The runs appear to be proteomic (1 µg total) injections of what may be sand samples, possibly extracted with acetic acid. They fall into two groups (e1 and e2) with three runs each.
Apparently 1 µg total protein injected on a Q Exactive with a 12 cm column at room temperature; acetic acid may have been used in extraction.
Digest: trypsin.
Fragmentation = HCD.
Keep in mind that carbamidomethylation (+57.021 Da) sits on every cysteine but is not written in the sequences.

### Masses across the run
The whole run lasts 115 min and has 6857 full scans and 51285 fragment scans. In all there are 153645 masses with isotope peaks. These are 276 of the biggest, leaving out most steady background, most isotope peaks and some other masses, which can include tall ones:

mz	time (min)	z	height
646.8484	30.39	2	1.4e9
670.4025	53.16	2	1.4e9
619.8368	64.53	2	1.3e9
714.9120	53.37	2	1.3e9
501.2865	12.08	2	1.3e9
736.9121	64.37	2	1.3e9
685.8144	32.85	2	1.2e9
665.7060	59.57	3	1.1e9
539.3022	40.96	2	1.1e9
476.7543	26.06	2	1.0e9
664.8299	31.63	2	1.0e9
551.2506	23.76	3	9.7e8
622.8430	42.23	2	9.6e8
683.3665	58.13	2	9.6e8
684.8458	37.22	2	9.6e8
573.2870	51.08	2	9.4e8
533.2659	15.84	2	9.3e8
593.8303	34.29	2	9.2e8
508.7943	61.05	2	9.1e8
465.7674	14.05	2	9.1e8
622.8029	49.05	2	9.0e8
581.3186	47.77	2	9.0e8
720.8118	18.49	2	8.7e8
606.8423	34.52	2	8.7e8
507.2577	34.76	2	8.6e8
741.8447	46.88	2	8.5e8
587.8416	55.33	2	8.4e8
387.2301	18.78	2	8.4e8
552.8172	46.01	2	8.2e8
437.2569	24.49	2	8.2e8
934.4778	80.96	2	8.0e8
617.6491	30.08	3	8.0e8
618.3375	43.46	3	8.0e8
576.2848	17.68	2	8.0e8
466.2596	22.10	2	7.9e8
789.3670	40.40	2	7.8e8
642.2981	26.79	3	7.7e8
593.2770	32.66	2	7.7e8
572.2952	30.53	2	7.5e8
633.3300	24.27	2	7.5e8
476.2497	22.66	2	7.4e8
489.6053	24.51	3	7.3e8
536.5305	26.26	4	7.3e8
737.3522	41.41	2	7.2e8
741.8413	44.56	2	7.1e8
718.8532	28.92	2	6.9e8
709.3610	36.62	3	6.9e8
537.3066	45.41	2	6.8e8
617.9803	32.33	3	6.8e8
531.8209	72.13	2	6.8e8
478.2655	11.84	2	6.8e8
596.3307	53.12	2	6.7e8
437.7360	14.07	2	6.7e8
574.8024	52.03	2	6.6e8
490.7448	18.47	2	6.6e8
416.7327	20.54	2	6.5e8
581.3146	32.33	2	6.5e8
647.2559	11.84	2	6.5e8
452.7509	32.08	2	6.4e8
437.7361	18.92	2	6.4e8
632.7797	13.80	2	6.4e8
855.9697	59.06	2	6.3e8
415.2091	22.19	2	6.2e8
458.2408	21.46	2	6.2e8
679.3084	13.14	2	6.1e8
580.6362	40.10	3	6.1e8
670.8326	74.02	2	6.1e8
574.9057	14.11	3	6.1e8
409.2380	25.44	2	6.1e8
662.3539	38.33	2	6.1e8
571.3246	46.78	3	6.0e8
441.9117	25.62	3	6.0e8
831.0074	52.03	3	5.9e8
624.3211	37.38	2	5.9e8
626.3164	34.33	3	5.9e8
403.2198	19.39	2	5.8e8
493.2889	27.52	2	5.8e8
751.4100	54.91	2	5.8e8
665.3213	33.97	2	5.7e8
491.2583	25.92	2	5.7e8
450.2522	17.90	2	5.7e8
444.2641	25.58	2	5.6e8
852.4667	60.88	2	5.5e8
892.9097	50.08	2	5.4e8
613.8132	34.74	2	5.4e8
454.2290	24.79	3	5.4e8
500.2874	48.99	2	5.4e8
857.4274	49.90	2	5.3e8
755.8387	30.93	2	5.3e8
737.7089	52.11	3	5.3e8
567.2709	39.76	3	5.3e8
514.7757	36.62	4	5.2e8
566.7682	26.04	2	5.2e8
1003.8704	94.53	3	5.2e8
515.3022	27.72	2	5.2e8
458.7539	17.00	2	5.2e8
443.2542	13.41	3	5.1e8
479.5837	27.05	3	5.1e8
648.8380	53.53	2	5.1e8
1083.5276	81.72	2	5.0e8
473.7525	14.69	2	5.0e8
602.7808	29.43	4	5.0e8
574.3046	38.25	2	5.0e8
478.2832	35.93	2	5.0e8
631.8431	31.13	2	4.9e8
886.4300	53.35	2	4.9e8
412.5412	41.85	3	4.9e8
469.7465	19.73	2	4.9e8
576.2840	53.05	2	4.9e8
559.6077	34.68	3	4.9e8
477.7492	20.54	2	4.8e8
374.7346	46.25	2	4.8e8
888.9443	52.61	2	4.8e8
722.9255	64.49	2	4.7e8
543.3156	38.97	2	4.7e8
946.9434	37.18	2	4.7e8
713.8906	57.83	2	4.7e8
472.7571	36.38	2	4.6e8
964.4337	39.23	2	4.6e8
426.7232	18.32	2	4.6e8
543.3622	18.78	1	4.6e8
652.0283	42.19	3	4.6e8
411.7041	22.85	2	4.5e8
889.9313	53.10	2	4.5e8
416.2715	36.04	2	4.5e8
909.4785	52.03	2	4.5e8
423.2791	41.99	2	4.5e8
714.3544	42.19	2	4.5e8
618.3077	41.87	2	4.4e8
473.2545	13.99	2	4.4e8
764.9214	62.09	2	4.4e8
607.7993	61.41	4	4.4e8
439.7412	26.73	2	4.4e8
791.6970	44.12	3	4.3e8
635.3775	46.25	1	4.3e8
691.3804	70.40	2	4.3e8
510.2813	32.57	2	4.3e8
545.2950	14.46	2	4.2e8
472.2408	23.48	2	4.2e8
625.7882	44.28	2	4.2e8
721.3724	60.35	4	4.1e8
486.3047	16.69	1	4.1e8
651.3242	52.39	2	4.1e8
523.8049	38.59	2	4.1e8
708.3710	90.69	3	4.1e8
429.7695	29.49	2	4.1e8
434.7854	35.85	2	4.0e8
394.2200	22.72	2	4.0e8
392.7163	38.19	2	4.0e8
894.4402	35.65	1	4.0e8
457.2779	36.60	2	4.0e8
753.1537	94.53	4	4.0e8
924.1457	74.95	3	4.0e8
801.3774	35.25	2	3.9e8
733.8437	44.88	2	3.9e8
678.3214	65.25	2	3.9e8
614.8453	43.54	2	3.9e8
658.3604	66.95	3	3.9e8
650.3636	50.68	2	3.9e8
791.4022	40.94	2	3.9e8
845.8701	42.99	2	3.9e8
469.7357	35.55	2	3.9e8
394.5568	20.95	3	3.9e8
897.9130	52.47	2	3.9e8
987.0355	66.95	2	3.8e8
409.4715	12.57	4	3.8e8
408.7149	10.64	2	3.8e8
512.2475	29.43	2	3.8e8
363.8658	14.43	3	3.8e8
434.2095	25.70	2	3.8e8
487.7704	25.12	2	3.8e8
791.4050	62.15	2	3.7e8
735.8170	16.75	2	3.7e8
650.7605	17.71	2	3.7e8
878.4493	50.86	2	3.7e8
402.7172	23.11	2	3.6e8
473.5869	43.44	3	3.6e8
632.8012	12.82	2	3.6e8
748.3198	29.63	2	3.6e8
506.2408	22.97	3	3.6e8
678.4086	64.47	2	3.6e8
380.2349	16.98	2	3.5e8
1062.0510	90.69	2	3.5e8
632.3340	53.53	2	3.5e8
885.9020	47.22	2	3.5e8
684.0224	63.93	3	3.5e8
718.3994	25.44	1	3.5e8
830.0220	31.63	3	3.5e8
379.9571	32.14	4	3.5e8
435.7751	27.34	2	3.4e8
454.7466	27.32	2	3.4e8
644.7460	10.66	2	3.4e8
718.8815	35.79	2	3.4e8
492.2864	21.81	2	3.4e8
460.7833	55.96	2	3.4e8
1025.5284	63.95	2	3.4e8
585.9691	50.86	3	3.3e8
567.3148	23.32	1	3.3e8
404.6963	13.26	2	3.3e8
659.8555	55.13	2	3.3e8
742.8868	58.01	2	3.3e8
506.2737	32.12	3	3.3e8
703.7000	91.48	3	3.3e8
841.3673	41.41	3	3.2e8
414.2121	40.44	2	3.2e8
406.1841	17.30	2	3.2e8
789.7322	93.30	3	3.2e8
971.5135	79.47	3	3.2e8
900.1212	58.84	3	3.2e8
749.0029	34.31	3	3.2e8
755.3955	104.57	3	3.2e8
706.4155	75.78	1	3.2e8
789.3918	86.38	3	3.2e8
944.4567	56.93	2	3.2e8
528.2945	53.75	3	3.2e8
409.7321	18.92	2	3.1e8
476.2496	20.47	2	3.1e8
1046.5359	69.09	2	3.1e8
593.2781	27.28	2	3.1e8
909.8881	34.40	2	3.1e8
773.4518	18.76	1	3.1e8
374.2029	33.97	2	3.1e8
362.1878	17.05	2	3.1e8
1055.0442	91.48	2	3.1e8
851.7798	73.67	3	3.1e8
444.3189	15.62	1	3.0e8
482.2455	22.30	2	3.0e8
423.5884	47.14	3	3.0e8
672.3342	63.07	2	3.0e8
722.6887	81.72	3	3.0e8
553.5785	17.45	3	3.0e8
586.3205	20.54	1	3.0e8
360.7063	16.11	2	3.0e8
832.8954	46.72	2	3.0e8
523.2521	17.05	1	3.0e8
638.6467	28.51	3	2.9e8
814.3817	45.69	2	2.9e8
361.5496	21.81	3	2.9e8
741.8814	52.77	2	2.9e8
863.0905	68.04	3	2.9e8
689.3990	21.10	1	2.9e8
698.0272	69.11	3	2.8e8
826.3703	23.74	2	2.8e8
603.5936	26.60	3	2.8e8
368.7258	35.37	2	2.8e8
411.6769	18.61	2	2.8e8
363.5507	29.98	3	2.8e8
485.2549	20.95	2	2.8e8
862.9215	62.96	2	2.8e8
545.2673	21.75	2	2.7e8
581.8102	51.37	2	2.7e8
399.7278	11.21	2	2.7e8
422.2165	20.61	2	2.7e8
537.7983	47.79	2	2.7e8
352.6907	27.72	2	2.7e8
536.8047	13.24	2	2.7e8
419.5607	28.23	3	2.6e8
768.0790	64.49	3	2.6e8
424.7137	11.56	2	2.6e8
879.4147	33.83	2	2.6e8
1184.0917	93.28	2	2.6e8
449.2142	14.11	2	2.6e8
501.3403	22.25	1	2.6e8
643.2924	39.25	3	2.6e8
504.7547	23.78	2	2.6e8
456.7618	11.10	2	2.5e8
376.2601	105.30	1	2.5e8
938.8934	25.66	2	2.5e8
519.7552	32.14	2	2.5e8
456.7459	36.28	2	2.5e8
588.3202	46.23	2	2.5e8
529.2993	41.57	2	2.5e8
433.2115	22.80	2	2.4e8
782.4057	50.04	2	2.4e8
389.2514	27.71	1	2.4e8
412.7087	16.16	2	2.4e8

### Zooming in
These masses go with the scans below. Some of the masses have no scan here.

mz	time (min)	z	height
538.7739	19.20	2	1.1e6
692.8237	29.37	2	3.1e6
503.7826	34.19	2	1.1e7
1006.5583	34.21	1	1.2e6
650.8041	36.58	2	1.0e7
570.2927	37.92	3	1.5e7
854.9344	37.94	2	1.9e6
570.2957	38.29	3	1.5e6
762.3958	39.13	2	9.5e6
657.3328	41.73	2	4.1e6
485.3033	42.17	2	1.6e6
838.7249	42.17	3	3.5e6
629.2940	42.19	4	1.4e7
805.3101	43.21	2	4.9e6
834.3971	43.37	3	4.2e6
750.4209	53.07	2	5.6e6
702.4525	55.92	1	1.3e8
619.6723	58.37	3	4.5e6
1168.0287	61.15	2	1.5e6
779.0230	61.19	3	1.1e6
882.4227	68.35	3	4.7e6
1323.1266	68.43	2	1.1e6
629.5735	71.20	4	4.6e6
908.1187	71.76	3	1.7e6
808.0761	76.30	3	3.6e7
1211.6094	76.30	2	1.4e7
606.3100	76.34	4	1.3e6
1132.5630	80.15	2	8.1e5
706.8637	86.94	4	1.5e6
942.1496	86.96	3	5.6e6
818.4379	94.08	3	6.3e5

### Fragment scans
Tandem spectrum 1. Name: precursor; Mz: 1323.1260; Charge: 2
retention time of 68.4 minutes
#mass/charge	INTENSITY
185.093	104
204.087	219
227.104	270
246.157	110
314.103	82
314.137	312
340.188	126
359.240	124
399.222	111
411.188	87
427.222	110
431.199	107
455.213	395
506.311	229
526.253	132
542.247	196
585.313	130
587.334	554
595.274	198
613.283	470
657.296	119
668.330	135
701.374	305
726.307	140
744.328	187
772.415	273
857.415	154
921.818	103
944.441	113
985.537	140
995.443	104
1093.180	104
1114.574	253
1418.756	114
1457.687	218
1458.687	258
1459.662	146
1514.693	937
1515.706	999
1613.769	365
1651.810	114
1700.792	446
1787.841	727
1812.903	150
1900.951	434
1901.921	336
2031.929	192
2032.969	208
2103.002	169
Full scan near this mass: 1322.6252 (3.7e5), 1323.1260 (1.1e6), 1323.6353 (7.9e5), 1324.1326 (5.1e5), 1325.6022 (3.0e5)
Peak identities: [(246.157, "y2 +AR"), (359.240, "y3 +L"), (587.334, "y5 +PM"), (701.374, "y6 +N"), (772.415, "y7 +A"), (985.537, "y9 +NV"), (1114.574, "y10 +E"), (1457.687, "y14"), (1514.693, "y15 +G"), (1613.769, "y16 +V"), (1700.792, "y17 +S"), (1787.841, "y18 +S"), (1900.951, "y19 +L"), (2031.929, "y20 +M"), (2103.002, "y21 +A"), (185.093, "b2 +SP"), (314.137, "b3 +E"), (427.222, "b4 +L"), (542.247, "b5 +D"), (613.283, "b6 +A"), (744.328, "b7 +M"), (857.415, "b8 +L"), (944.441, "b9 +S"), (595.274, "b6-18"), (726.307, "b7-18"), (399.222, "a4"), (227.104, "internal PE"), (340.188, "internal PEL"), (431.199, "internal LDAM"), (455.213, "internal PELD"), (526.253, "internal PELDA"), (657.296, "internal PELDAM"), (1458.687, "y14 13C"), (1515.706, "y15 13C")]
Sequences that fit:
  SPELDAMLSSVGGGNDENVANPMLAR selected as M+1	99%

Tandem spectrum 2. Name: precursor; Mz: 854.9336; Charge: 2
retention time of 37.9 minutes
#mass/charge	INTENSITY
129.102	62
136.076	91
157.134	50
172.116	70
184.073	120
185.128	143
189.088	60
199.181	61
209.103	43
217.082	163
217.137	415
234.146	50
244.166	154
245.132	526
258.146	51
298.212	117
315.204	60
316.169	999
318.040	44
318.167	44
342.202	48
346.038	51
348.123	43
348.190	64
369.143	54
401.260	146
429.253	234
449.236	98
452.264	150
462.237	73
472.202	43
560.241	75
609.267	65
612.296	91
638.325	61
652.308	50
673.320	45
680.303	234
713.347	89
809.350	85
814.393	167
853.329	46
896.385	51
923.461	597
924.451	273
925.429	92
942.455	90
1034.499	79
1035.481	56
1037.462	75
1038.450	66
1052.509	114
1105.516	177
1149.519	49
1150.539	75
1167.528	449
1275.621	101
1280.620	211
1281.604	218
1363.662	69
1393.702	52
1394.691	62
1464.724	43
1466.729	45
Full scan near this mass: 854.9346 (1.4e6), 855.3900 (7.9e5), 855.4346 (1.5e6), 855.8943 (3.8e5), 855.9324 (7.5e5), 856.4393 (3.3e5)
Peak identities: [(244.166, "y2 +PK"), (315.204, "y3 +A"), (452.264, "y4 +H"), (638.325, "y6 +GE"), (923.461, "y9 +PST"), (462.237, "y9^2"), (1052.509, "y10 +E"), (1167.528, "y11 +D"), (1280.620, "y12 +I"), (1393.702, "y13 +L"), (1464.724, "y14 +A"), (245.132, "b2 +ML"), (316.169, "b3 +A"), (429.253, "b4 +L"), (129.102, "y1-18"), (1034.499, "y10-18"), (1035.481, "y10-17"), (1149.519, "y11-18"), (217.137, "a2"), (401.260, "a4"), (157.134, "internal LA-28"), (185.128, "internal LA"), (189.088, "internal ST"), (209.103, "internal HA"), (298.212, "internal LAL"), (342.202, "internal LID"), (472.202, "internal PSTGE"), (609.267, "internal PSTGEH")]
Sequences that fit:
  MLALIDEPSTGEHAPK	99%
Probably co-isolated: TDMSGLYQTTYTNSK (2+), giving b2 217.082, y2 234.146, b3 348.123, y3 348.190, y4 449.236, y5 612.296, y6 713.347, y7 814.393, b8 896.385, y8 942.455, y9 1105.516, y11 1275.621

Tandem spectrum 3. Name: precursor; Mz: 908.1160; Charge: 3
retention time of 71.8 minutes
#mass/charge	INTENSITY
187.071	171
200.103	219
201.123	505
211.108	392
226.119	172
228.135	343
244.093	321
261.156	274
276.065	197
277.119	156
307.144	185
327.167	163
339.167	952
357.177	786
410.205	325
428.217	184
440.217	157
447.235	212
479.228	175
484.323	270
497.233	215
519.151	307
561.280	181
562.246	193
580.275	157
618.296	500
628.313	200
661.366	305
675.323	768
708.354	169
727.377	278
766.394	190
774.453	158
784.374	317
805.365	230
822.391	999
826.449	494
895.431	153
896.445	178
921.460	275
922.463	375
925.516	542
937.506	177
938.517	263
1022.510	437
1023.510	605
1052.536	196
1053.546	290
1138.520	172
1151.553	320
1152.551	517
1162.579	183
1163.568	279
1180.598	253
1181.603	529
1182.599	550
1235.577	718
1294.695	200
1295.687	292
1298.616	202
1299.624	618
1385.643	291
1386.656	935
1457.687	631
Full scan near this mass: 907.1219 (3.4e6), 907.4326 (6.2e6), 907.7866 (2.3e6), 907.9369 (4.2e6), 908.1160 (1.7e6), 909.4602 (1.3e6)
Peak identities: [(766.394, "y6"), (895.431, "y7 +E"), (1138.520, "y9 +NE"), (1235.577, "y10 +P"), (618.296, "y10^2"), (628.313, "b6"), (727.377, "b7 +V"), (826.449, "b8 +V"), (925.516, "b9 +V"), (447.235, "b5-18")]
Sequences that fit:
  VPPGNYVVVPSTFEPNEEAEFMLR selected as M+1	90%

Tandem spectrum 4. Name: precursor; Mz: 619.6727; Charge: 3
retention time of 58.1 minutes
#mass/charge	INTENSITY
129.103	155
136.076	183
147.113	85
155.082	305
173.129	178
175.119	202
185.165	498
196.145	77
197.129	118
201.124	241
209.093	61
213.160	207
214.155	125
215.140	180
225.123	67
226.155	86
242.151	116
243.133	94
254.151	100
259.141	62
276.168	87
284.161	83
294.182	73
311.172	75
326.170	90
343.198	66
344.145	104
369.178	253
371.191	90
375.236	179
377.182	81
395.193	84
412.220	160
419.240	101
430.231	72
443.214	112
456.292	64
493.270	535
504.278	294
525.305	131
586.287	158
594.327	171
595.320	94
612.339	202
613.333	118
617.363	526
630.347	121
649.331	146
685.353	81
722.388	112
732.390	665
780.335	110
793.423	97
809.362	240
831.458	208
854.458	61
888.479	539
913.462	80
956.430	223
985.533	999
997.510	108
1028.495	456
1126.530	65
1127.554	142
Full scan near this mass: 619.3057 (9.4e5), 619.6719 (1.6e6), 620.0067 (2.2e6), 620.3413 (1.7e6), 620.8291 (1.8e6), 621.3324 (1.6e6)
Peak identities: [(175.119, "y1 +R"), (276.168, "y2 +T"), (375.236, "y3 +V"), (504.278, "y4 +E"), (617.363, "y5 +I"), (732.390, "y6 +D"), (831.458, "y7 +V"), (888.479, "y8 +G"), (985.533, "y9 +P"), (493.270, "y9^2"), (242.151, "b2 +QI"), (343.198, "b3 +T"), (430.231, "b4 +S"), (630.347, "b6 +IS"), (259.141, "y2-17"), (649.331, "y12-17^2"), (225.123, "b2-17"), (326.170, "b3-17"), (412.220, "b4-18"), (525.305, "b5-18"), (612.339, "b6-18"), (854.458, "b8-18"), (214.155, "a2"), (155.082, "internal PG"), (173.129, "internal SI-28"), (197.129, "internal IT-18"), (201.124, "internal SI"), (215.140, "internal IT"), (243.133, "internal IE"), (254.151, "internal PGV"), (369.178, "internal PGVD")]
Sequences that fit:
  QITSISIEPGVDIEVTR	99%

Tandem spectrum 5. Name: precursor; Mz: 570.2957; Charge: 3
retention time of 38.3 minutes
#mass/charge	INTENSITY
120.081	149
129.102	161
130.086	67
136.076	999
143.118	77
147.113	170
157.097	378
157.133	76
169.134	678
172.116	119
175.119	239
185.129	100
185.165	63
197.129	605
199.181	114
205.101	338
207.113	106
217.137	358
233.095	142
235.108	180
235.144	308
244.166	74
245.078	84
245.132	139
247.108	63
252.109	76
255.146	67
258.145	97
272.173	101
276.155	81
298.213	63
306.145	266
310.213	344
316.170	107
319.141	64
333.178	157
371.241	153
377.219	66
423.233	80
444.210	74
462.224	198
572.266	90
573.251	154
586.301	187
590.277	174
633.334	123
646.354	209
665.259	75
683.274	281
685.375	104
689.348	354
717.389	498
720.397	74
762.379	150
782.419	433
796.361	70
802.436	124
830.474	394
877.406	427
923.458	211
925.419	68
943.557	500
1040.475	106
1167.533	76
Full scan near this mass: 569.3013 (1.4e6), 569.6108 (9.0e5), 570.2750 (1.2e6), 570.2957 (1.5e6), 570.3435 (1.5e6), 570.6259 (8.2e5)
The same neutral mass as scan 2, in a different charge state and at about the same time. Recurring here: scan 2's b2, b3, y2, y9 and y11.
Peak identities: [(147.113, "y1 +K"), (244.166, "y2 +P"), (923.458, "y9"), (1167.533, "y11 +DE"), (245.132, "b2 +ML"), (316.170, "b3 +A"), (129.102, "y1-18"), (130.086, "y1-17"), (217.137, "a2")]
Sequences that fit:
  MLALIDEPSTGEHAPK	90%
Probably co-isolated: VYDEFDVPR (2+), giving y1 175.119, y2 272.173, y3 371.241, y5 633.334, y6 762.379, y7 877.406, y8 1040.475

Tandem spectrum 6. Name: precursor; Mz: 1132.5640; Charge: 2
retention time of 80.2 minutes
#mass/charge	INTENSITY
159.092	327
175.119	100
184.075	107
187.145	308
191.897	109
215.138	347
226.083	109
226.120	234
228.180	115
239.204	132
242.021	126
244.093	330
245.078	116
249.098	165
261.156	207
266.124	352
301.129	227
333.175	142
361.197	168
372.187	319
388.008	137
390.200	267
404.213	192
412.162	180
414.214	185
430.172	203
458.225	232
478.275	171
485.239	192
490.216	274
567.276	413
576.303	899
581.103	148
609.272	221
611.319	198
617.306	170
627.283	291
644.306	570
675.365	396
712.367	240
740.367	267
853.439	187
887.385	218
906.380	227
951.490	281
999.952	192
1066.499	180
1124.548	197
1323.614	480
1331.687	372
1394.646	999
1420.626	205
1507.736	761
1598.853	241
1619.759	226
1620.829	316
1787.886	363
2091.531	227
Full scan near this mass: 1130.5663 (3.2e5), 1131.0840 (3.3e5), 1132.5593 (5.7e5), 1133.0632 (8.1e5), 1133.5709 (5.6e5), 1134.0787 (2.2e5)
Peak identities: [(261.156, "y2 +NK"), (390.200, "y3 +E"), (576.303, "y5 +SV"), (675.365, "y6 +V"), (951.490, "y8 +FE"), (1066.499, "y9 +D"), (1323.614, "y11 +EQ"), (1394.646, "y12 +A"), (1507.736, "y13 +L"), (1620.829, "y14 +L"), (215.138, "b2 +TL"), (458.225, "b4 +EN"), (644.306, "b5 +W"), (372.187, "y3-18"), (627.283, "b5-17"), (740.367, "b6-17"), (853.439, "b7-17"), (187.145, "a2"), (226.083, "internal EN-18"), (244.093, "internal EN"), (301.129, "internal NW"), (412.162, "internal ENW-18"), (414.214, "internal NWL"), (430.172, "internal ENW"), (159.092, "W immonium")]
Sequences that fit:
  TLENWLLAEQDFEVSVENK	99%

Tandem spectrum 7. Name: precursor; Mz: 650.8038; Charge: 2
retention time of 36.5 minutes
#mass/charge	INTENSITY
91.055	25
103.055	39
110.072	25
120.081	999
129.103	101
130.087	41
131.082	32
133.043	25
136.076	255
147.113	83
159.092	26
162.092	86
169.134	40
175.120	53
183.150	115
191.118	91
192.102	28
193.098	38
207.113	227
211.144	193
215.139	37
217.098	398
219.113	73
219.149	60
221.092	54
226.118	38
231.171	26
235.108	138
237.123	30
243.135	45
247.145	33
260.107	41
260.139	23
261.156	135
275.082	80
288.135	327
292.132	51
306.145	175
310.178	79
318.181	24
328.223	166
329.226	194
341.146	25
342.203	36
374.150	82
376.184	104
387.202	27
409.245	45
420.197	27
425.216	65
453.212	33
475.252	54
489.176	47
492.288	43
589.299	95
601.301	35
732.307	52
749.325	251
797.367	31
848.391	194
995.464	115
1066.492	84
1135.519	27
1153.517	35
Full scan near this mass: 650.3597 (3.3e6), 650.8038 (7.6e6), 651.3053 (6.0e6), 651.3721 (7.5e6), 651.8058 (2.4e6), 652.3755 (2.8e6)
Peak identities: [(147.113, "y1 +K"), (261.156, "y2 +N"), (376.184, "y3 +D"), (475.252, "y4 +V"), (589.299, "y5 +N"), (749.325, "y6 +C"), (848.391, "y7 +V"), (995.464, "y8 +F"), (1066.492, "y9 +A"), (1153.517, "y10 +S"), (235.108, "b2 +FS"), (306.145, "b3 +A"), (453.212, "b4 +F"), (129.103, "y1-18"), (130.087, "y1-17"), (732.307, "y6-17"), (1135.519, "y10-18"), (217.098, "b2-18"), (288.135, "b3-18"), (207.113, "a2"), (425.216, "a4"), (191.118, "internal AF-28"), (219.113, "internal AF"), (219.149, "internal FV-28"), (247.145, "internal FV"), (260.107, "internal VC"), (275.082, "internal CN"), (318.181, "internal AFV"), (374.150, "internal VCN"), (489.176, "internal CNVD"), (120.081, "F immonium"), (133.043, "C(cam) immonium")]
Sequences that fit:
  FSAFVCNVDNK	99%

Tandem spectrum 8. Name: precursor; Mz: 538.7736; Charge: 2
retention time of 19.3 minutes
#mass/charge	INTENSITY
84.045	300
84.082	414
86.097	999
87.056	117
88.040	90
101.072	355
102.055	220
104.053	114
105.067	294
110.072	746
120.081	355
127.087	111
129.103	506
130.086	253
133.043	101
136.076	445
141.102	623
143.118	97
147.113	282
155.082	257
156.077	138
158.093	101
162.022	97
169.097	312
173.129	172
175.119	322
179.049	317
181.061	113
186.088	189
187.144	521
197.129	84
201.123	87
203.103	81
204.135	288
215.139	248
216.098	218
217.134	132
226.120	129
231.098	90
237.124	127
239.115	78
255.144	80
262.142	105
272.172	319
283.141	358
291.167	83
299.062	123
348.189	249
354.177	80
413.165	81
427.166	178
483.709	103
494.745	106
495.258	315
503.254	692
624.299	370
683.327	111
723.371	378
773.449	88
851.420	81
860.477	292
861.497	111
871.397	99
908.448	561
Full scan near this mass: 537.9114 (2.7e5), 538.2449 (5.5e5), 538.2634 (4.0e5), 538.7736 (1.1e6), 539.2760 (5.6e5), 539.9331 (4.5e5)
Peak identities: [(147.113, "y1 +K"), (204.135, "y2 +G"), (291.167, "y3 +S"), (348.189, "y4 +G"), (495.258, "y5 +F"), (624.299, "y6 +E"), (723.371, "y7 +V"), (851.420, "y8 +Q"), (908.448, "y9 +G"), (503.254, "y10^2 +P"), (169.097, "b2 +AP"), (226.120, "b3 +G"), (354.177, "b4 +Q"), (129.103, "y1-18"), (130.086, "y1-17"), (494.745, "y10-17^2"), (141.102, "a2"), (283.141, "internal PGQ"), (84.045, "E-18 immonium"), (84.082, "K-17 immonium"), (101.072, "Q immonium"), (102.055, "E immonium"), (120.081, "F immonium")]
Sequences that fit:
  APGQVEFGSGK	99%

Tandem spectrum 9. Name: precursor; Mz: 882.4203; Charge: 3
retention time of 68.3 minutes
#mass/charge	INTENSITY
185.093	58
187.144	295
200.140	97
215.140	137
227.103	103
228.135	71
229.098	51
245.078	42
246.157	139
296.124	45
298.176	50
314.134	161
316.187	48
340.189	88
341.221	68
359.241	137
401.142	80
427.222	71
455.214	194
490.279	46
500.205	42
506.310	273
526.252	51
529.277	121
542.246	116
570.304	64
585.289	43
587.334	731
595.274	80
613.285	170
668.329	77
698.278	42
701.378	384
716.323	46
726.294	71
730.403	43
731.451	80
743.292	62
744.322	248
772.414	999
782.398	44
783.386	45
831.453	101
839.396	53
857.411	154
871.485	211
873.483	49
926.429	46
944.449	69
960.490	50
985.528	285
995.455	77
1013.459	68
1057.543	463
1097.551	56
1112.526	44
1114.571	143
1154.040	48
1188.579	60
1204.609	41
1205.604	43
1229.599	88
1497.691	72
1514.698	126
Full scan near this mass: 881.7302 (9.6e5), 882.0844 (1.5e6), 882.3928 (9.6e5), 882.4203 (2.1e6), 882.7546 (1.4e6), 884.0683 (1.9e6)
Peak identities: [(246.157, "y2 +AR"), (359.241, "y3 +L"), (490.279, "y4 +M"), (587.334, "y5 +P"), (701.378, "y6 +N"), (772.414, "y7 +A"), (871.485, "y8 +V"), (985.528, "y9 +N"), (1114.571, "y10 +E"), (1229.599, "y11 +D"), (1514.698, "y15"), (185.093, "b2 +SP"), (314.134, "b3 +E"), (427.222, "b4 +L"), (542.246, "b5 +D"), (613.285, "b6 +A"), (744.322, "b7 +M"), (857.411, "b8 +L"), (944.449, "b9 +S"), (570.304, "y5-17"), (1097.551, "y10-17"), (1497.691, "y15-17"), (296.124, "b3-18"), (595.274, "b6-18"), (839.396, "b8-18"), (926.429, "b9-18"), (1013.459, "b10-18"), (1112.526, "b11-18"), (585.289, "a6"), (227.103, "internal PE"), (245.078, "internal DE"), (340.189, "internal PEL"), (455.214, "internal PELD"), (526.252, "internal PELDA")]
Sequences that fit:
  SPELDAMLSSVGGGNDENVANPMLAR selected as M+1	99%

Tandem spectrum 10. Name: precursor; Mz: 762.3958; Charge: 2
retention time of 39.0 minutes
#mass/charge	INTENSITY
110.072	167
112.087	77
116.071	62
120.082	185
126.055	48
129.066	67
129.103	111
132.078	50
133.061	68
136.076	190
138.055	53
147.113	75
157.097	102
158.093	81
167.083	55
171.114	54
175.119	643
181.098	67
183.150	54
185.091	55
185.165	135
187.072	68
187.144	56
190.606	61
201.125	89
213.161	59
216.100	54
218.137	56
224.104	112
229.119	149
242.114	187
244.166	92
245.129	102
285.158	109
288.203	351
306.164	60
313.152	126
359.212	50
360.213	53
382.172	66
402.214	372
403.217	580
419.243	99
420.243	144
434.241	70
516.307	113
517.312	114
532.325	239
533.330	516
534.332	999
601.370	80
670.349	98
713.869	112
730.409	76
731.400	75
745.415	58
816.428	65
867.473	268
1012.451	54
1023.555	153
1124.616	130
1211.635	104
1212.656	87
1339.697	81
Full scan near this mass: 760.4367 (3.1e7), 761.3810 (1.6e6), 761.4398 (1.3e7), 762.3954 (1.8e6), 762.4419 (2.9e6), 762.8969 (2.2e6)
Peak identities: none made
Sequences that fit: no confident match

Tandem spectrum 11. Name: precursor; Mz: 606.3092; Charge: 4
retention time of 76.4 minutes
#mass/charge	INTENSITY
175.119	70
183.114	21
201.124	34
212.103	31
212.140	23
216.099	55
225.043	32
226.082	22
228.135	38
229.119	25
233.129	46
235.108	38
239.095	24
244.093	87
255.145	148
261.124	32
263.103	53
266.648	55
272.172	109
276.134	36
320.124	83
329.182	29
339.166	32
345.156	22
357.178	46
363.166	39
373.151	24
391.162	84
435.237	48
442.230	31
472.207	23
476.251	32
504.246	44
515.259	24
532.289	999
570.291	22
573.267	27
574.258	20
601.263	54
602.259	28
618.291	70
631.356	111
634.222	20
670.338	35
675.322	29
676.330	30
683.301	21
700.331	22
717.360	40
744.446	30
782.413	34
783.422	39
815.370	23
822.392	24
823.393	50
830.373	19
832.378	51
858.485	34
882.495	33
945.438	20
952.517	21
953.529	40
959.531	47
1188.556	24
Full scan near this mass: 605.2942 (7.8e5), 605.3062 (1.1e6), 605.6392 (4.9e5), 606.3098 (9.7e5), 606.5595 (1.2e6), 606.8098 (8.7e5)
Peak identities: [(175.119, "y1 +R"), (272.172, "y2 +P"), (435.237, "y3 +Y"), (532.289, "y4 +P"), (266.648, "y4^2"), (631.356, "y5 +V"), (744.446, "y6 +L"), (858.485, "y7 +N"), (959.531, "y8 +T"), (263.103, "b2 +FD"), (320.124, "b3 +G"), (391.162, "b4 +A"), (504.246, "b5 +L"), (618.291, "b6 +N"), (717.360, "b7 +V"), (832.378, "b8 +D"), (1188.556, "b11 +LNE"), (255.145, "y2-17"), (515.259, "y4-17"), (373.151, "b4-18"), (601.263, "b6-17"), (700.331, "b7-17"), (235.108, "a2"), (363.166, "a4"), (476.251, "a5"), (201.124, "internal DL-28"), (216.099, "internal TN"), (226.082, "internal NE-18"), (228.135, "internal LN"), (229.119, "internal DL"), (233.129, "internal PY-28"), (244.093, "internal NE"), (261.124, "internal PY"), (276.134, "internal FQ"), (329.182, "internal TNL"), (339.166, "internal LNE-18"), (357.178, "internal LNE"), (442.230, "internal LNVD"), (472.207, "internal DLNE")]
Sequences that fit:
  FDGALNVDLNEFQTNLVPYPR	99%

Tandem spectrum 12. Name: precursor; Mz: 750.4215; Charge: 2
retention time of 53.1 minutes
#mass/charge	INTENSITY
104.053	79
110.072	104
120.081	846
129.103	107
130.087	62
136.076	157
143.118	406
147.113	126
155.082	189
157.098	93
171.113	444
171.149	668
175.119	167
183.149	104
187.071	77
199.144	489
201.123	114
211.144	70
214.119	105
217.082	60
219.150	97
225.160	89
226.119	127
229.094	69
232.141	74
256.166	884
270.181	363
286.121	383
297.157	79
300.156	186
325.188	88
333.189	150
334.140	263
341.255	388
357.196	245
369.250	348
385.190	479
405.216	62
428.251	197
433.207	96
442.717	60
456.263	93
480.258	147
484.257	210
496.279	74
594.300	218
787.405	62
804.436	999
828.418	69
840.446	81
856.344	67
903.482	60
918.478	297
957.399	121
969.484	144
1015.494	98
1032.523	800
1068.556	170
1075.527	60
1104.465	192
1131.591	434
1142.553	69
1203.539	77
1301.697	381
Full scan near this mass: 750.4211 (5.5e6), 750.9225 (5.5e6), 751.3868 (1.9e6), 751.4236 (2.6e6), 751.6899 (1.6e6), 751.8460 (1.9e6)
Peak identities: [(175.119, "y1 +R"), (232.141, "y2 +G"), (333.189, "y3 +T"), (480.258, "y4 +F"), (594.300, "y5 +N"), (804.436, "y7 +PI"), (918.478, "y8 +N"), (1032.523, "y9 +N"), (1131.591, "y10 +V"), (1301.697, "y12 +GL"), (199.144, "b2 +VV"), (256.166, "b3 +G"), (369.250, "b4 +L"), (787.405, "y7-17"), (1015.494, "y9-17"), (171.149, "a2"), (341.255, "a4"), (129.103, "internal VG-28"), (143.118, "internal GL-28"), (157.098, "internal VG"), (171.113, "internal GL"), (183.149, "internal PI-28"), (211.144, "internal PI"), (214.119, "internal VN"), (229.094, "internal NN"), (270.181, "internal VGL"), (325.188, "internal NPI"), (120.081, "F immonium")]
Sequences that fit:
  VVGLVNNPINFTGR	99%
Probably co-isolated: ADFVVESTGVFTTK (2+), giving y1 147.113, b2 187.071, b3 334.140, b4 433.207, y4 496.279, y8 840.446, y9 969.484, y10 1068.556

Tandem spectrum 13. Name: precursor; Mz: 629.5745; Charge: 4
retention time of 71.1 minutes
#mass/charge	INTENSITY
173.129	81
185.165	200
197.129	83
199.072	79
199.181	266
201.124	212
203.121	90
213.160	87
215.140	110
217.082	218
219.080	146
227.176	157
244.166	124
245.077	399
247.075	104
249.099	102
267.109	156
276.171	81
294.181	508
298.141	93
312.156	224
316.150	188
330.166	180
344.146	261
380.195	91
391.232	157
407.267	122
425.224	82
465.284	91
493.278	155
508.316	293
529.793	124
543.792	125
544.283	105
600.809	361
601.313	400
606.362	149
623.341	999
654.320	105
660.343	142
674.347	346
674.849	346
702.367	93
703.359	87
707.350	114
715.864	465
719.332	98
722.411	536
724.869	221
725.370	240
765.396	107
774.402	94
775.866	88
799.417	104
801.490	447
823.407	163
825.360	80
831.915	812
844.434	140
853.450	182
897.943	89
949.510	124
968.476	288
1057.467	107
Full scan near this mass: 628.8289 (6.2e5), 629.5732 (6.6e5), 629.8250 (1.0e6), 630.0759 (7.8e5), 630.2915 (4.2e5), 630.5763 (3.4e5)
Peak identities: [(294.181, "y2 +FK"), (407.267, "y3 +L"), (508.316, "y4 +T"), (623.341, "y5 +D"), (722.411, "y6 +V"), (853.450, "y7 +M"), (968.476, "y8 +D"), (227.176, "b2 +IL"), (493.278, "b4 +EH"), (606.362, "b5 +L"), (949.510, "b8 +TQN"), (543.792, "b9^2 +H"), (600.809, "b10^2 +N"), (674.347, "b11^2 +F"), (724.869, "b12^2 +T"), (774.402, "b13^2 +V"), (831.915, "b14^2 +D"), (276.171, "y2-18"), (715.864, "b12-18^2"), (765.396, "b13-18^2"), (823.407, "b14-17^2"), (199.181, "a2"), (465.284, "a4"), (173.129, "internal TV-28"), (197.129, "internal LT-18"), (199.072, "internal DT-18"), (201.124, "internal TV"), (215.140, "internal LT"), (217.082, "internal DT"), (219.080, "internal DM-28"), (247.075, "internal DM"), (249.099, "internal EH-18"), (267.109, "internal EH"), (298.141, "internal TVD-18"), (312.156, "internal DTL-18"), (316.150, "internal TVD"), (330.166, "internal DTL"), (380.195, "internal LEH"), (601.313, "b10^2 13C"), (674.849, "b11^2 13C"), (725.370, "b12^2 13C")]
Sequences that fit:
  ILEHLTQNHNFTVDMVDTLFK	99%

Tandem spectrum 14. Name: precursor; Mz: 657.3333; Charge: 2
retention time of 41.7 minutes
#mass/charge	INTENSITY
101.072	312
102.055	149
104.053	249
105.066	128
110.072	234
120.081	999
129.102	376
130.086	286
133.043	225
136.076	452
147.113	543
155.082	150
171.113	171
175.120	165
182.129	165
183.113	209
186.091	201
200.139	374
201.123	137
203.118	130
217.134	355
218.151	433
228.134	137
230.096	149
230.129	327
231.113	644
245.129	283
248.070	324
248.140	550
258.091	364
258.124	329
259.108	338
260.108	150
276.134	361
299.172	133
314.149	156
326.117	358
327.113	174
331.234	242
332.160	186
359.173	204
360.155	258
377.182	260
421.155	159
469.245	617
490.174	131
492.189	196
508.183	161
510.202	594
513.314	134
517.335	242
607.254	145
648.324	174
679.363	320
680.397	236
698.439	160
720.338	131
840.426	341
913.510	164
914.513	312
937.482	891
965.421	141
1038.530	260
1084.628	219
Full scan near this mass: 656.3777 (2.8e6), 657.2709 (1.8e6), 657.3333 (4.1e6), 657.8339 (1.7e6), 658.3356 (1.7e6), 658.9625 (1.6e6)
Peak identities: [(147.113, "y1 +K"), (218.151, "y2 +A"), (331.234, "y3 +L"), (517.335, "y5 +SV"), (680.397, "y6 +Y"), (840.426, "y7 +C"), (937.482, "y8 +P"), (469.245, "y8^2"), (1038.530, "y9 +T"), (276.134, "b2 +QF"), (377.182, "b3 +T"), (129.102, "y1-18"), (130.086, "y1-17"), (200.139, "y2-18"), (201.123, "y2-17"), (258.124, "b2-18"), (259.108, "b2-17"), (359.173, "b3-18"), (360.155, "b3-17"), (965.421, "b8-18"), (101.072, "a1"), (248.140, "a2"), (648.324, "parent-18^2"), (230.096, "internal PC-28"), (258.091, "internal PC"), (421.155, "internal PCY"), (508.183, "internal PCYS"), (510.202, "internal CYSV"), (607.254, "internal PCYSV"), (720.338, "internal PCYSVL"), (120.081, "F immonium"), (133.043, "C(cam) immonium"), (136.076, "Y immonium")]
Sequences that fit:
  QFTPCYSVLAK	99%

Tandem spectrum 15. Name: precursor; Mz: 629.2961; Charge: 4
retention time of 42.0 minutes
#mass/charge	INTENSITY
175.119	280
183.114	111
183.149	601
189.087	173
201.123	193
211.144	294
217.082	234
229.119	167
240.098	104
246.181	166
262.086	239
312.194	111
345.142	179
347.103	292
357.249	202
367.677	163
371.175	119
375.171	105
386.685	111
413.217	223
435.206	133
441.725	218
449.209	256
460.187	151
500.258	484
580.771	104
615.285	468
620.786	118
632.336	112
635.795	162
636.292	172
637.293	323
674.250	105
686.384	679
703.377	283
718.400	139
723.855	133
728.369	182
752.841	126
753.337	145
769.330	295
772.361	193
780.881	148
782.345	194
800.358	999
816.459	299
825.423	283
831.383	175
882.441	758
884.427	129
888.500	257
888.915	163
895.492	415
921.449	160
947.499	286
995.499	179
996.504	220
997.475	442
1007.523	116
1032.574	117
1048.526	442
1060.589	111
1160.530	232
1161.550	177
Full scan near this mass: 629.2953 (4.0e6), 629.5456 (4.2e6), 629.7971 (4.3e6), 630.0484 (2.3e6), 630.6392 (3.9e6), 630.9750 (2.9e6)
Peak identities: [(175.119, "y1 +R"), (500.258, "y4 +STH"), (615.285, "y5 +D"), (728.369, "y6 +L"), (825.423, "y7 +P"), (413.217, "y7^2"), (882.441, "y8 +G"), (441.725, "y8^2"), (997.475, "y9 +D"), (1160.530, "y10 +Y"), (580.771, "y10^2"), (752.841, "y13^2 +SEQ"), (637.293, "b6"), (800.358, "b7 +Y"), (449.209, "b8^2 +P"), (635.795, "y11-18^2"), (636.292, "y11-17^2"), (782.345, "b7-18"), (772.361, "a7"), (345.142, "internal SEQ"), (753.337, "y13^2 13C")]
Sequences that fit:
  SPSHLDYPISEQYDGPLDSTHR	99%

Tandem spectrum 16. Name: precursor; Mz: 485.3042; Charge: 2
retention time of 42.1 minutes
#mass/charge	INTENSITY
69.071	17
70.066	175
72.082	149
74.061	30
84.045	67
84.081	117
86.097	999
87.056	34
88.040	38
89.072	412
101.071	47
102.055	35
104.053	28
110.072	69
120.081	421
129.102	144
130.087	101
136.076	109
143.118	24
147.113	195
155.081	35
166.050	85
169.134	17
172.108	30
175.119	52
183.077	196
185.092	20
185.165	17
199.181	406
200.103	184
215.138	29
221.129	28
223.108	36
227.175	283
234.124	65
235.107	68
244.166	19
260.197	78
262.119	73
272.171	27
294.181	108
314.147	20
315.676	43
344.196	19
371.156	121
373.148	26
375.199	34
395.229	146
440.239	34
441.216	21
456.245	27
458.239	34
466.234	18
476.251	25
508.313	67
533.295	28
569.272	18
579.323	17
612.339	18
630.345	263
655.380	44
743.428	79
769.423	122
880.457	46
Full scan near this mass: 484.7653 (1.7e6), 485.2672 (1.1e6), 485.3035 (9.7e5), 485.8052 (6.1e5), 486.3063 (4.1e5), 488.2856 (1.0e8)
Peak identities: [(147.113, "y1 +K"), (260.197, "y2 +L"), (533.295, "y5 +SAD"), (630.345, "y6 +P"), (315.676, "y6^2"), (743.428, "y7 +I"), (227.175, "b2 +LI"), (129.102, "y1-18"), (130.087, "y1-17"), (612.339, "y6-18"), (199.181, "a2"), (185.092, "internal PS"), (371.156, "internal PSAD"), (70.066, "P immonium"), (84.081, "K-17 immonium"), (86.097, "L/I immonium"), (88.040, "D immonium")]
Sequences that fit:
  LIIPSADLK	99%

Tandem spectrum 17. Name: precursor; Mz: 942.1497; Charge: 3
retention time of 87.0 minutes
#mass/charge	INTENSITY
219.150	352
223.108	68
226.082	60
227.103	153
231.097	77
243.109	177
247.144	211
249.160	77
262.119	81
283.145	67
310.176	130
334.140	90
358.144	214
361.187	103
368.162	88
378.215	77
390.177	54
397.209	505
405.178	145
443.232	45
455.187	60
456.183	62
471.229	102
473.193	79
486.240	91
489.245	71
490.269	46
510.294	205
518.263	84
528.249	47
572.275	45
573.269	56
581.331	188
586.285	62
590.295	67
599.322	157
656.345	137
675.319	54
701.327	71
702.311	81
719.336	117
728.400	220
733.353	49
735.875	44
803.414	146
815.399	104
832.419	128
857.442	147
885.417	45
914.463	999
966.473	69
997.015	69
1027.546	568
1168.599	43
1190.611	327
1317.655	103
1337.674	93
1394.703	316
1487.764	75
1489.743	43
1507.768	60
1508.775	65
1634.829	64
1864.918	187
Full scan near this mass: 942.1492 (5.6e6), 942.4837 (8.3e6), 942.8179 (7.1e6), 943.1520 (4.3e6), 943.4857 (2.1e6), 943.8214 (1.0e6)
Peak identities: [(310.176, "y2 +YK"), (397.209, "y3 +S"), (510.294, "y4 +I"), (581.331, "y5 +A"), (728.400, "y6 +F"), (857.442, "y7 +E"), (914.463, "y8 +G"), (1027.546, "y9 +L"), (1190.611, "y10 +Y"), (1337.674, "y11 +F"), (1394.703, "y12 +G"), (1864.918, "y16"), (997.015, "y17^2 +K"), (1168.599, "y20^2 +TEI"), (247.144, "b2 +VF"), (361.187, "b3 +N"), (489.245, "b4 +Q"), (590.295, "b5 +T"), (719.336, "b6 +E"), (832.419, "b7 +I"), (1317.655, "b11"), (1487.764, "b13 +IG"), (1634.829, "b14 +F"), (573.269, "b5-17"), (701.327, "b6-18"), (702.311, "b6-17"), (815.399, "b7-17"), (735.875, "b13-17^2"), (219.150, "a2"), (227.103, "internal PE"), (231.097, "internal TE"), (243.109, "internal NQ"), (262.119, "internal FN"), (334.140, "internal GEF"), (358.144, "internal PEM"), (368.162, "internal GFY"), (390.177, "internal FNQ"), (405.178, "internal GEFA"), (471.229, "internal PEMI"), (486.240, "internal KPEM"), (528.249, "internal PEMIG"), (675.319, "internal PEMIGF")]
Sequences that fit:
  VFNQTEIKPEMIGFYLGEFAISYK	99%

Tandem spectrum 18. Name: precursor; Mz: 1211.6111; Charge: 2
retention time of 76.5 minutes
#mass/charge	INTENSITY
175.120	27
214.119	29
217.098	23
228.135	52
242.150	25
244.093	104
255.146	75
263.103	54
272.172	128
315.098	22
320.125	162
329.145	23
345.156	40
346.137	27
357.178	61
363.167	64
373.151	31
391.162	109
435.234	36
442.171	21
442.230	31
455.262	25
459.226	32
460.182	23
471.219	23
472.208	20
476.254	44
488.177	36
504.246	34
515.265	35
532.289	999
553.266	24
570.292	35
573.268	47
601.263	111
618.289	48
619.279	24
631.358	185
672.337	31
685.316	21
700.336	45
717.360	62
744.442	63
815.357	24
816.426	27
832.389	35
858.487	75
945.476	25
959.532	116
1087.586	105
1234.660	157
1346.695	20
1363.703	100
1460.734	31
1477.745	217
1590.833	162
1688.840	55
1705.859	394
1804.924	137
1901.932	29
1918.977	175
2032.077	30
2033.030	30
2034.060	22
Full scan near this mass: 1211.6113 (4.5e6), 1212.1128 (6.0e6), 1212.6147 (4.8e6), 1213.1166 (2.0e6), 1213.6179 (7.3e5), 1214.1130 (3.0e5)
Same neutral mass as scan 11, at another charge and at about the same time. Recurring here: scan 11's y1, y2, y3, y4, y5, y6, y7 and y8.
Peak identities: [(175.120, "y1 +R"), (272.172, "y2 +P"), (435.234, "y3 +Y"), (532.289, "y4 +P"), (631.358, "y5 +V"), (744.442, "y6 +L"), (858.487, "y7 +N"), (959.532, "y8 +T"), (1087.586, "y9 +Q"), (1234.660, "y10 +F"), (1363.703, "y11 +E"), (1477.745, "y12 +N"), (1590.833, "y13 +L"), (1705.859, "y14 +D"), (1804.924, "y15 +V"), (1918.977, "y16 +N"), (263.103, "b2 +FD"), (320.125, "b3 +G"), (391.162, "b4 +A"), (504.246, "b5 +L"), (618.289, "b6 +N"), (717.360, "b7 +V"), (832.389, "b8 +D"), (945.476, "b9 +L"), (255.146, "y2-17"), (515.265, "y4-17"), (1688.840, "y14-17"), (1901.932, "y16-17"), (373.151, "b4-18"), (601.263, "b6-17"), (700.336, "b7-17"), (815.357, "b8-17"), (363.167, "a4"), (476.254, "a5"), (214.119, "internal NV"), (228.135, "internal LN"), (242.150, "internal GAL"), (244.093, "internal NE"), (329.145, "internal NVD"), (357.178, "internal LNE"), (442.230, "internal LNVD"), (472.208, "internal DLNE")]
Sequences that fit:
  FDGALNVDLNEFQTNLVPYPR	99%

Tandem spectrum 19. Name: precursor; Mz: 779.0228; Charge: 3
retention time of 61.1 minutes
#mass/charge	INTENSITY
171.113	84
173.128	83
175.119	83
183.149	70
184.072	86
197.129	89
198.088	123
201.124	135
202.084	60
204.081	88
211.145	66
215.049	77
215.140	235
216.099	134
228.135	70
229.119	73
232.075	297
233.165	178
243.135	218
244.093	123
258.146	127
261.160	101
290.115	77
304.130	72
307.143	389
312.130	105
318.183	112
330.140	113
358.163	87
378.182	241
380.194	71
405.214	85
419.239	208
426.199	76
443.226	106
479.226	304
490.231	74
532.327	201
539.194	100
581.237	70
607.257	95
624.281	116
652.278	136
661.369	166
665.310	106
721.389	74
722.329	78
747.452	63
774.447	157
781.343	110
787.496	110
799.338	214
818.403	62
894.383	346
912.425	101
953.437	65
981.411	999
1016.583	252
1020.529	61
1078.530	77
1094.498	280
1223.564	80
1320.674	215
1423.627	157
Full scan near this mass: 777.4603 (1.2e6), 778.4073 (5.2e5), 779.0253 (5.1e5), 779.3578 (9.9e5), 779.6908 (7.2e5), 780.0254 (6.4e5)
Peak identities: [(307.143, "y2 +CK"), (378.182, "y3 +A"), (479.226, "y4 +T"), (665.310, "y5 +W"), (722.329, "y6 +G"), (894.383, "y8 +DG"), (981.411, "y9 +S"), (1094.498, "y10 +I"), (1423.627, "y14"), (232.075, "b2 +AC"), (539.194, "b5 +YSG"), (652.278, "b6 +I"), (799.338, "b7 +F"), (912.425, "b8 +I"), (290.115, "y2-17"), (781.343, "b7-18"), (1223.564, "b12-18"), (204.081, "a2"), (624.281, "a6"), (171.113, "internal GI"), (173.128, "internal IS-28"), (184.072, "internal GGS-18"), (198.088, "internal SQ-18"), (201.124, "internal IS"), (202.084, "internal GGS"), (216.099, "internal SQ"), (228.135, "internal IGG"), (233.165, "internal IF-28"), (258.146, "internal SGI"), (261.160, "internal IF"), (318.183, "internal GIF"), (330.140, "internal GGSQ"), (405.214, "internal SGIF")]
Sequences that fit:
  ACYSGIFIGGSQISDGGWTACK	99%

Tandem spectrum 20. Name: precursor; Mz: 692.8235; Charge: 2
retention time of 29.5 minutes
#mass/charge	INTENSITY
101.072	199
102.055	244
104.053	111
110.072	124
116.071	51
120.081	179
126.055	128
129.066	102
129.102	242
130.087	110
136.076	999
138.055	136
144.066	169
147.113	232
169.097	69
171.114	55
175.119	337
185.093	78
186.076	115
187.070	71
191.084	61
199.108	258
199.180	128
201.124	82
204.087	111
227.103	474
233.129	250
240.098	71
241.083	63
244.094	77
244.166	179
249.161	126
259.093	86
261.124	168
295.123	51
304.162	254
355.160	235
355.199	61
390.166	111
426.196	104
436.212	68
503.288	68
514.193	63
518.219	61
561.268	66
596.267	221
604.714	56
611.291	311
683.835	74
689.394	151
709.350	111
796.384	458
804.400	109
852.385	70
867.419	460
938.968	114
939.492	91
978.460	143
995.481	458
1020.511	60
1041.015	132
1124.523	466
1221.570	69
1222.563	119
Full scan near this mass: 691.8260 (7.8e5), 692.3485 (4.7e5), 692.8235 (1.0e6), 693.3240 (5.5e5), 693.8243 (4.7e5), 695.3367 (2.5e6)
Peak identities: [(175.119, "y1 +R"), (304.162, "y2 +E"), (596.267, "y4 +YE"), (709.350, "y5 +I"), (796.384, "y6 +S"), (867.419, "y7 +A"), (995.481, "y8 +Q"), (1124.523, "y9 +E"), (1221.570, "y10 +P"), (611.291, "y10^2"), (261.124, "b2 +YP"), (390.166, "b3 +E"), (518.219, "b4 +Q"), (978.460, "y8-17"), (233.129, "a2"), (199.108, "internal PE-28"), (201.124, "internal SI"), (227.103, "internal PE"), (241.083, "internal EE-18"), (259.093, "internal EE"), (355.160, "internal PEQ"), (426.196, "internal PEQA"), (101.072, "Q immonium"), (102.055, "E immonium"), (136.076, "Y immonium")]
Sequences that fit:
  YPEQASIYEER	99%

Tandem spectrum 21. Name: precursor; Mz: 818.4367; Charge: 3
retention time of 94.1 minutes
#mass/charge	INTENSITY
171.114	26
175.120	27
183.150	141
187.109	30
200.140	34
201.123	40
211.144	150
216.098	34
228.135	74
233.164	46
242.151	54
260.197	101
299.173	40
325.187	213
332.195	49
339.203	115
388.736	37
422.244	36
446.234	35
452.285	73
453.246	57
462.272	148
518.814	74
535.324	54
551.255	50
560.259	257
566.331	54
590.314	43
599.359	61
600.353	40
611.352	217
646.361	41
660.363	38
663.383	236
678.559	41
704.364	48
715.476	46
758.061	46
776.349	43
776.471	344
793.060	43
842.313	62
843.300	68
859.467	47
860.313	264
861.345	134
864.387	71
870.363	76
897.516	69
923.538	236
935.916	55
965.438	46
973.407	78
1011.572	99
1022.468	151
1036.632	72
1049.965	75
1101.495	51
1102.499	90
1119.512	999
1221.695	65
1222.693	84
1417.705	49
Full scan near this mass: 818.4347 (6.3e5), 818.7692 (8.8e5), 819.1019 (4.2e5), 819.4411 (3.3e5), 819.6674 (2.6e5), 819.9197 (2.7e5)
Peak identities: [(260.197, "y2 +LK"), (590.314, "y5 +NTD"), (704.364, "y6 +N"), (864.387, "y7 +C"), (965.438, "y8 +T"), (1022.468, "y9 +G"), (1119.512, "y10 +P"), (560.259, "y10^2"), (211.144, "b2 +PI"), (325.187, "b3 +N"), (422.244, "b4 +P"), (535.324, "b5 +L"), (663.383, "b6 +Q"), (776.471, "b7 +L"), (923.538, "b8 +F"), (1036.632, "b9 +I"), (1221.695, "b11 +NA"), (1101.495, "y10-18"), (1102.499, "y10-17"), (551.255, "y10-18^2"), (646.361, "b6-17"), (183.150, "a2"), (200.140, "internal IN-28"), (216.098, "internal NT"), (228.135, "internal IN"), (242.151, "internal LQ"), (299.173, "internal INA"), (339.203, "internal PLQ"), (452.285, "internal PLQL"), (453.246, "internal NPLQ"), (599.359, "internal PLQLF"), (1222.693, "b11 13C")]
Sequences that fit:
  PINPLQLFINALPGTCNNTDLK	99%

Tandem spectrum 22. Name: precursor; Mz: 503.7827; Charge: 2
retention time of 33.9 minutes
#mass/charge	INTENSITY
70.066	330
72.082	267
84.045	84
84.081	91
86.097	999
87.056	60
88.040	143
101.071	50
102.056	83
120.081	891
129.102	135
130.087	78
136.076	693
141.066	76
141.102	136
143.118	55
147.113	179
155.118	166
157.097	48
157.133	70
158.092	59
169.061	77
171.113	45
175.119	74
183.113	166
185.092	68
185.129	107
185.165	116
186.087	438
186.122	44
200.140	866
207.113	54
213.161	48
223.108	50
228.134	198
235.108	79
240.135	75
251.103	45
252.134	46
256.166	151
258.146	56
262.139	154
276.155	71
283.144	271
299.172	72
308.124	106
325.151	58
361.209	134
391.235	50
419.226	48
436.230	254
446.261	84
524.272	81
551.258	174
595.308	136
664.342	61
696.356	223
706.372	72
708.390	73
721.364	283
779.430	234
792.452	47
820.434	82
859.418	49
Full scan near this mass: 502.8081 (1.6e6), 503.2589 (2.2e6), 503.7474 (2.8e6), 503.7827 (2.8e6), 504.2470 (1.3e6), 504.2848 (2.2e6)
Peak identities: [(147.113, "y1 +K"), (262.139, "y2 +D"), (361.209, "y3 +V"), (524.272, "y4 +Y"), (595.308, "y5 +A"), (708.390, "y6 +I"), (779.430, "y7 +A"), (228.134, "b2 +NI"), (299.172, "b3 +A"), (129.102, "y1-18"), (130.087, "y1-17"), (87.056, "a1"), (200.140, "a2"), (157.133, "internal IA-28"), (185.129, "internal IA"), (207.113, "internal AY-28"), (235.108, "internal AY"), (256.166, "internal AIA"), (419.226, "internal AIAY"), (72.082, "V immonium"), (84.081, "K-17 immonium"), (86.097, "L/I immonium"), (88.040, "D immonium"), (136.076, "Y immonium")]
Sequences that fit:
  NIAIAYVDK	99%

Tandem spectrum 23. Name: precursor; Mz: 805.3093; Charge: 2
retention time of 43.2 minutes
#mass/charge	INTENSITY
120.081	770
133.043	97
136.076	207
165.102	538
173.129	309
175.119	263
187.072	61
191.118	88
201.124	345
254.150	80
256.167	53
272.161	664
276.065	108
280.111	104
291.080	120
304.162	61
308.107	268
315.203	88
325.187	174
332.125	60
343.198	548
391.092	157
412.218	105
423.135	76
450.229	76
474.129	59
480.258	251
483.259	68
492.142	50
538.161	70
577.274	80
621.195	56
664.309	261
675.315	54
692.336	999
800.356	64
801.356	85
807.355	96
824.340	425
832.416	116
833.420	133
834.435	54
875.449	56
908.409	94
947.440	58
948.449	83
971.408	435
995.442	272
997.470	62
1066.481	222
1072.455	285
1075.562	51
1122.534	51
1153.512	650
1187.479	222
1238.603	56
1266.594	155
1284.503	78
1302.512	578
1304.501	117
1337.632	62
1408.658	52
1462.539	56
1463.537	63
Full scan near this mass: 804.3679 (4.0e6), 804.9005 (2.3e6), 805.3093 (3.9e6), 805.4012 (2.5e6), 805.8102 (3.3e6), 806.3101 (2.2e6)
Peak identities: [(175.119, "y1 +R"), (304.162, "y2 +E"), (577.274, "y4 +CL"), (664.309, "y5 +S"), (824.340, "y6 +C"), (971.408, "y7 +F"), (1072.455, "y8 +T"), (1187.479, "y9 +D"), (1302.512, "y10 +D"), (1462.539, "y11 +C"), (308.107, "b2 +FC"), (423.135, "b3 +D"), (538.161, "b4 +D"), (1284.503, "y10-18"), (621.195, "b5-18"), (280.111, "a2"), (391.092, "internal CDD"), (492.142, "internal CDDT"), (120.081, "F immonium"), (133.043, "C(cam) immonium"), (1463.537, "y11 13C")]
Sequences that fit:
  FCDDTFCSCLER	99%
Probably co-isolated: SIAAISASTDPDSFAR (2+), giving b2 201.124, b3 272.161, b4 343.198, y4 480.258, y6 692.336, y8 908.409, y9 995.442, y10 1066.481, y11 1153.512, y12 1266.594, y13 1337.632

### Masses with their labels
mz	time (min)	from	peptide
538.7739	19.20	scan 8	APGQVEFGSGK
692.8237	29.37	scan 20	YPEQASIYEER
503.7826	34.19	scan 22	NIAIAYVDK
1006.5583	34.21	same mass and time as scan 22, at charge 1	NIAIAYVDK
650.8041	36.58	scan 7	FSAFVCNVDNK
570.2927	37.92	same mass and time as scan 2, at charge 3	MLALIDEPSTGEHAPK
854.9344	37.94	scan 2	MLALIDEPSTGEHAPK
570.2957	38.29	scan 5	MLALIDEPSTGEHAPK
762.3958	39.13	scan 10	unassigned
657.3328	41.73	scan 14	QFTPCYSVLAK
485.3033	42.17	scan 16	LIIPSADLK
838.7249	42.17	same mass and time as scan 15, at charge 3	SPSHLDYPISEQYDGPLDSTHR
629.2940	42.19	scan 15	SPSHLDYPISEQYDGPLDSTHR
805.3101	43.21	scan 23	FCDDTFCSCLER
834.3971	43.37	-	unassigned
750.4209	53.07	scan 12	VVGLVNNPINFTGR
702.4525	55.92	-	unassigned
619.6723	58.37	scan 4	QITSISIEPGVDIEVTR
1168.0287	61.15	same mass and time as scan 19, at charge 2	ACYSGIFIGGSQISDGGWTACK
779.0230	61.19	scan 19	ACYSGIFIGGSQISDGGWTACK
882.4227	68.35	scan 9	SPELDAMLSSVGGGNDENVANPMLAR selected as M+1
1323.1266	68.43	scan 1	SPELDAMLSSVGGGNDENVANPMLAR selected as M+1
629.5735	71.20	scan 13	ILEHLTQNHNFTVDMVDTLFK
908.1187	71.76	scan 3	VPPGNYVVVPSTFEPNEEAEFMLR selected as M+1
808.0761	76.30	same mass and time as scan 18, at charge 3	FDGALNVDLNEFQTNLVPYPR
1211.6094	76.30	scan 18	FDGALNVDLNEFQTNLVPYPR
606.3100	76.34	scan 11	FDGALNVDLNEFQTNLVPYPR
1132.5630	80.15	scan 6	TLENWLLAEQDFEVSVENK
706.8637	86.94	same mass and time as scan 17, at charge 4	VFNQTEIKPEMIGFYLGEFAISYK
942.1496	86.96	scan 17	VFNQTEIKPEMIGFYLGEFAISYK
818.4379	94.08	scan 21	PINPLQLFINALPGTCNNTDLK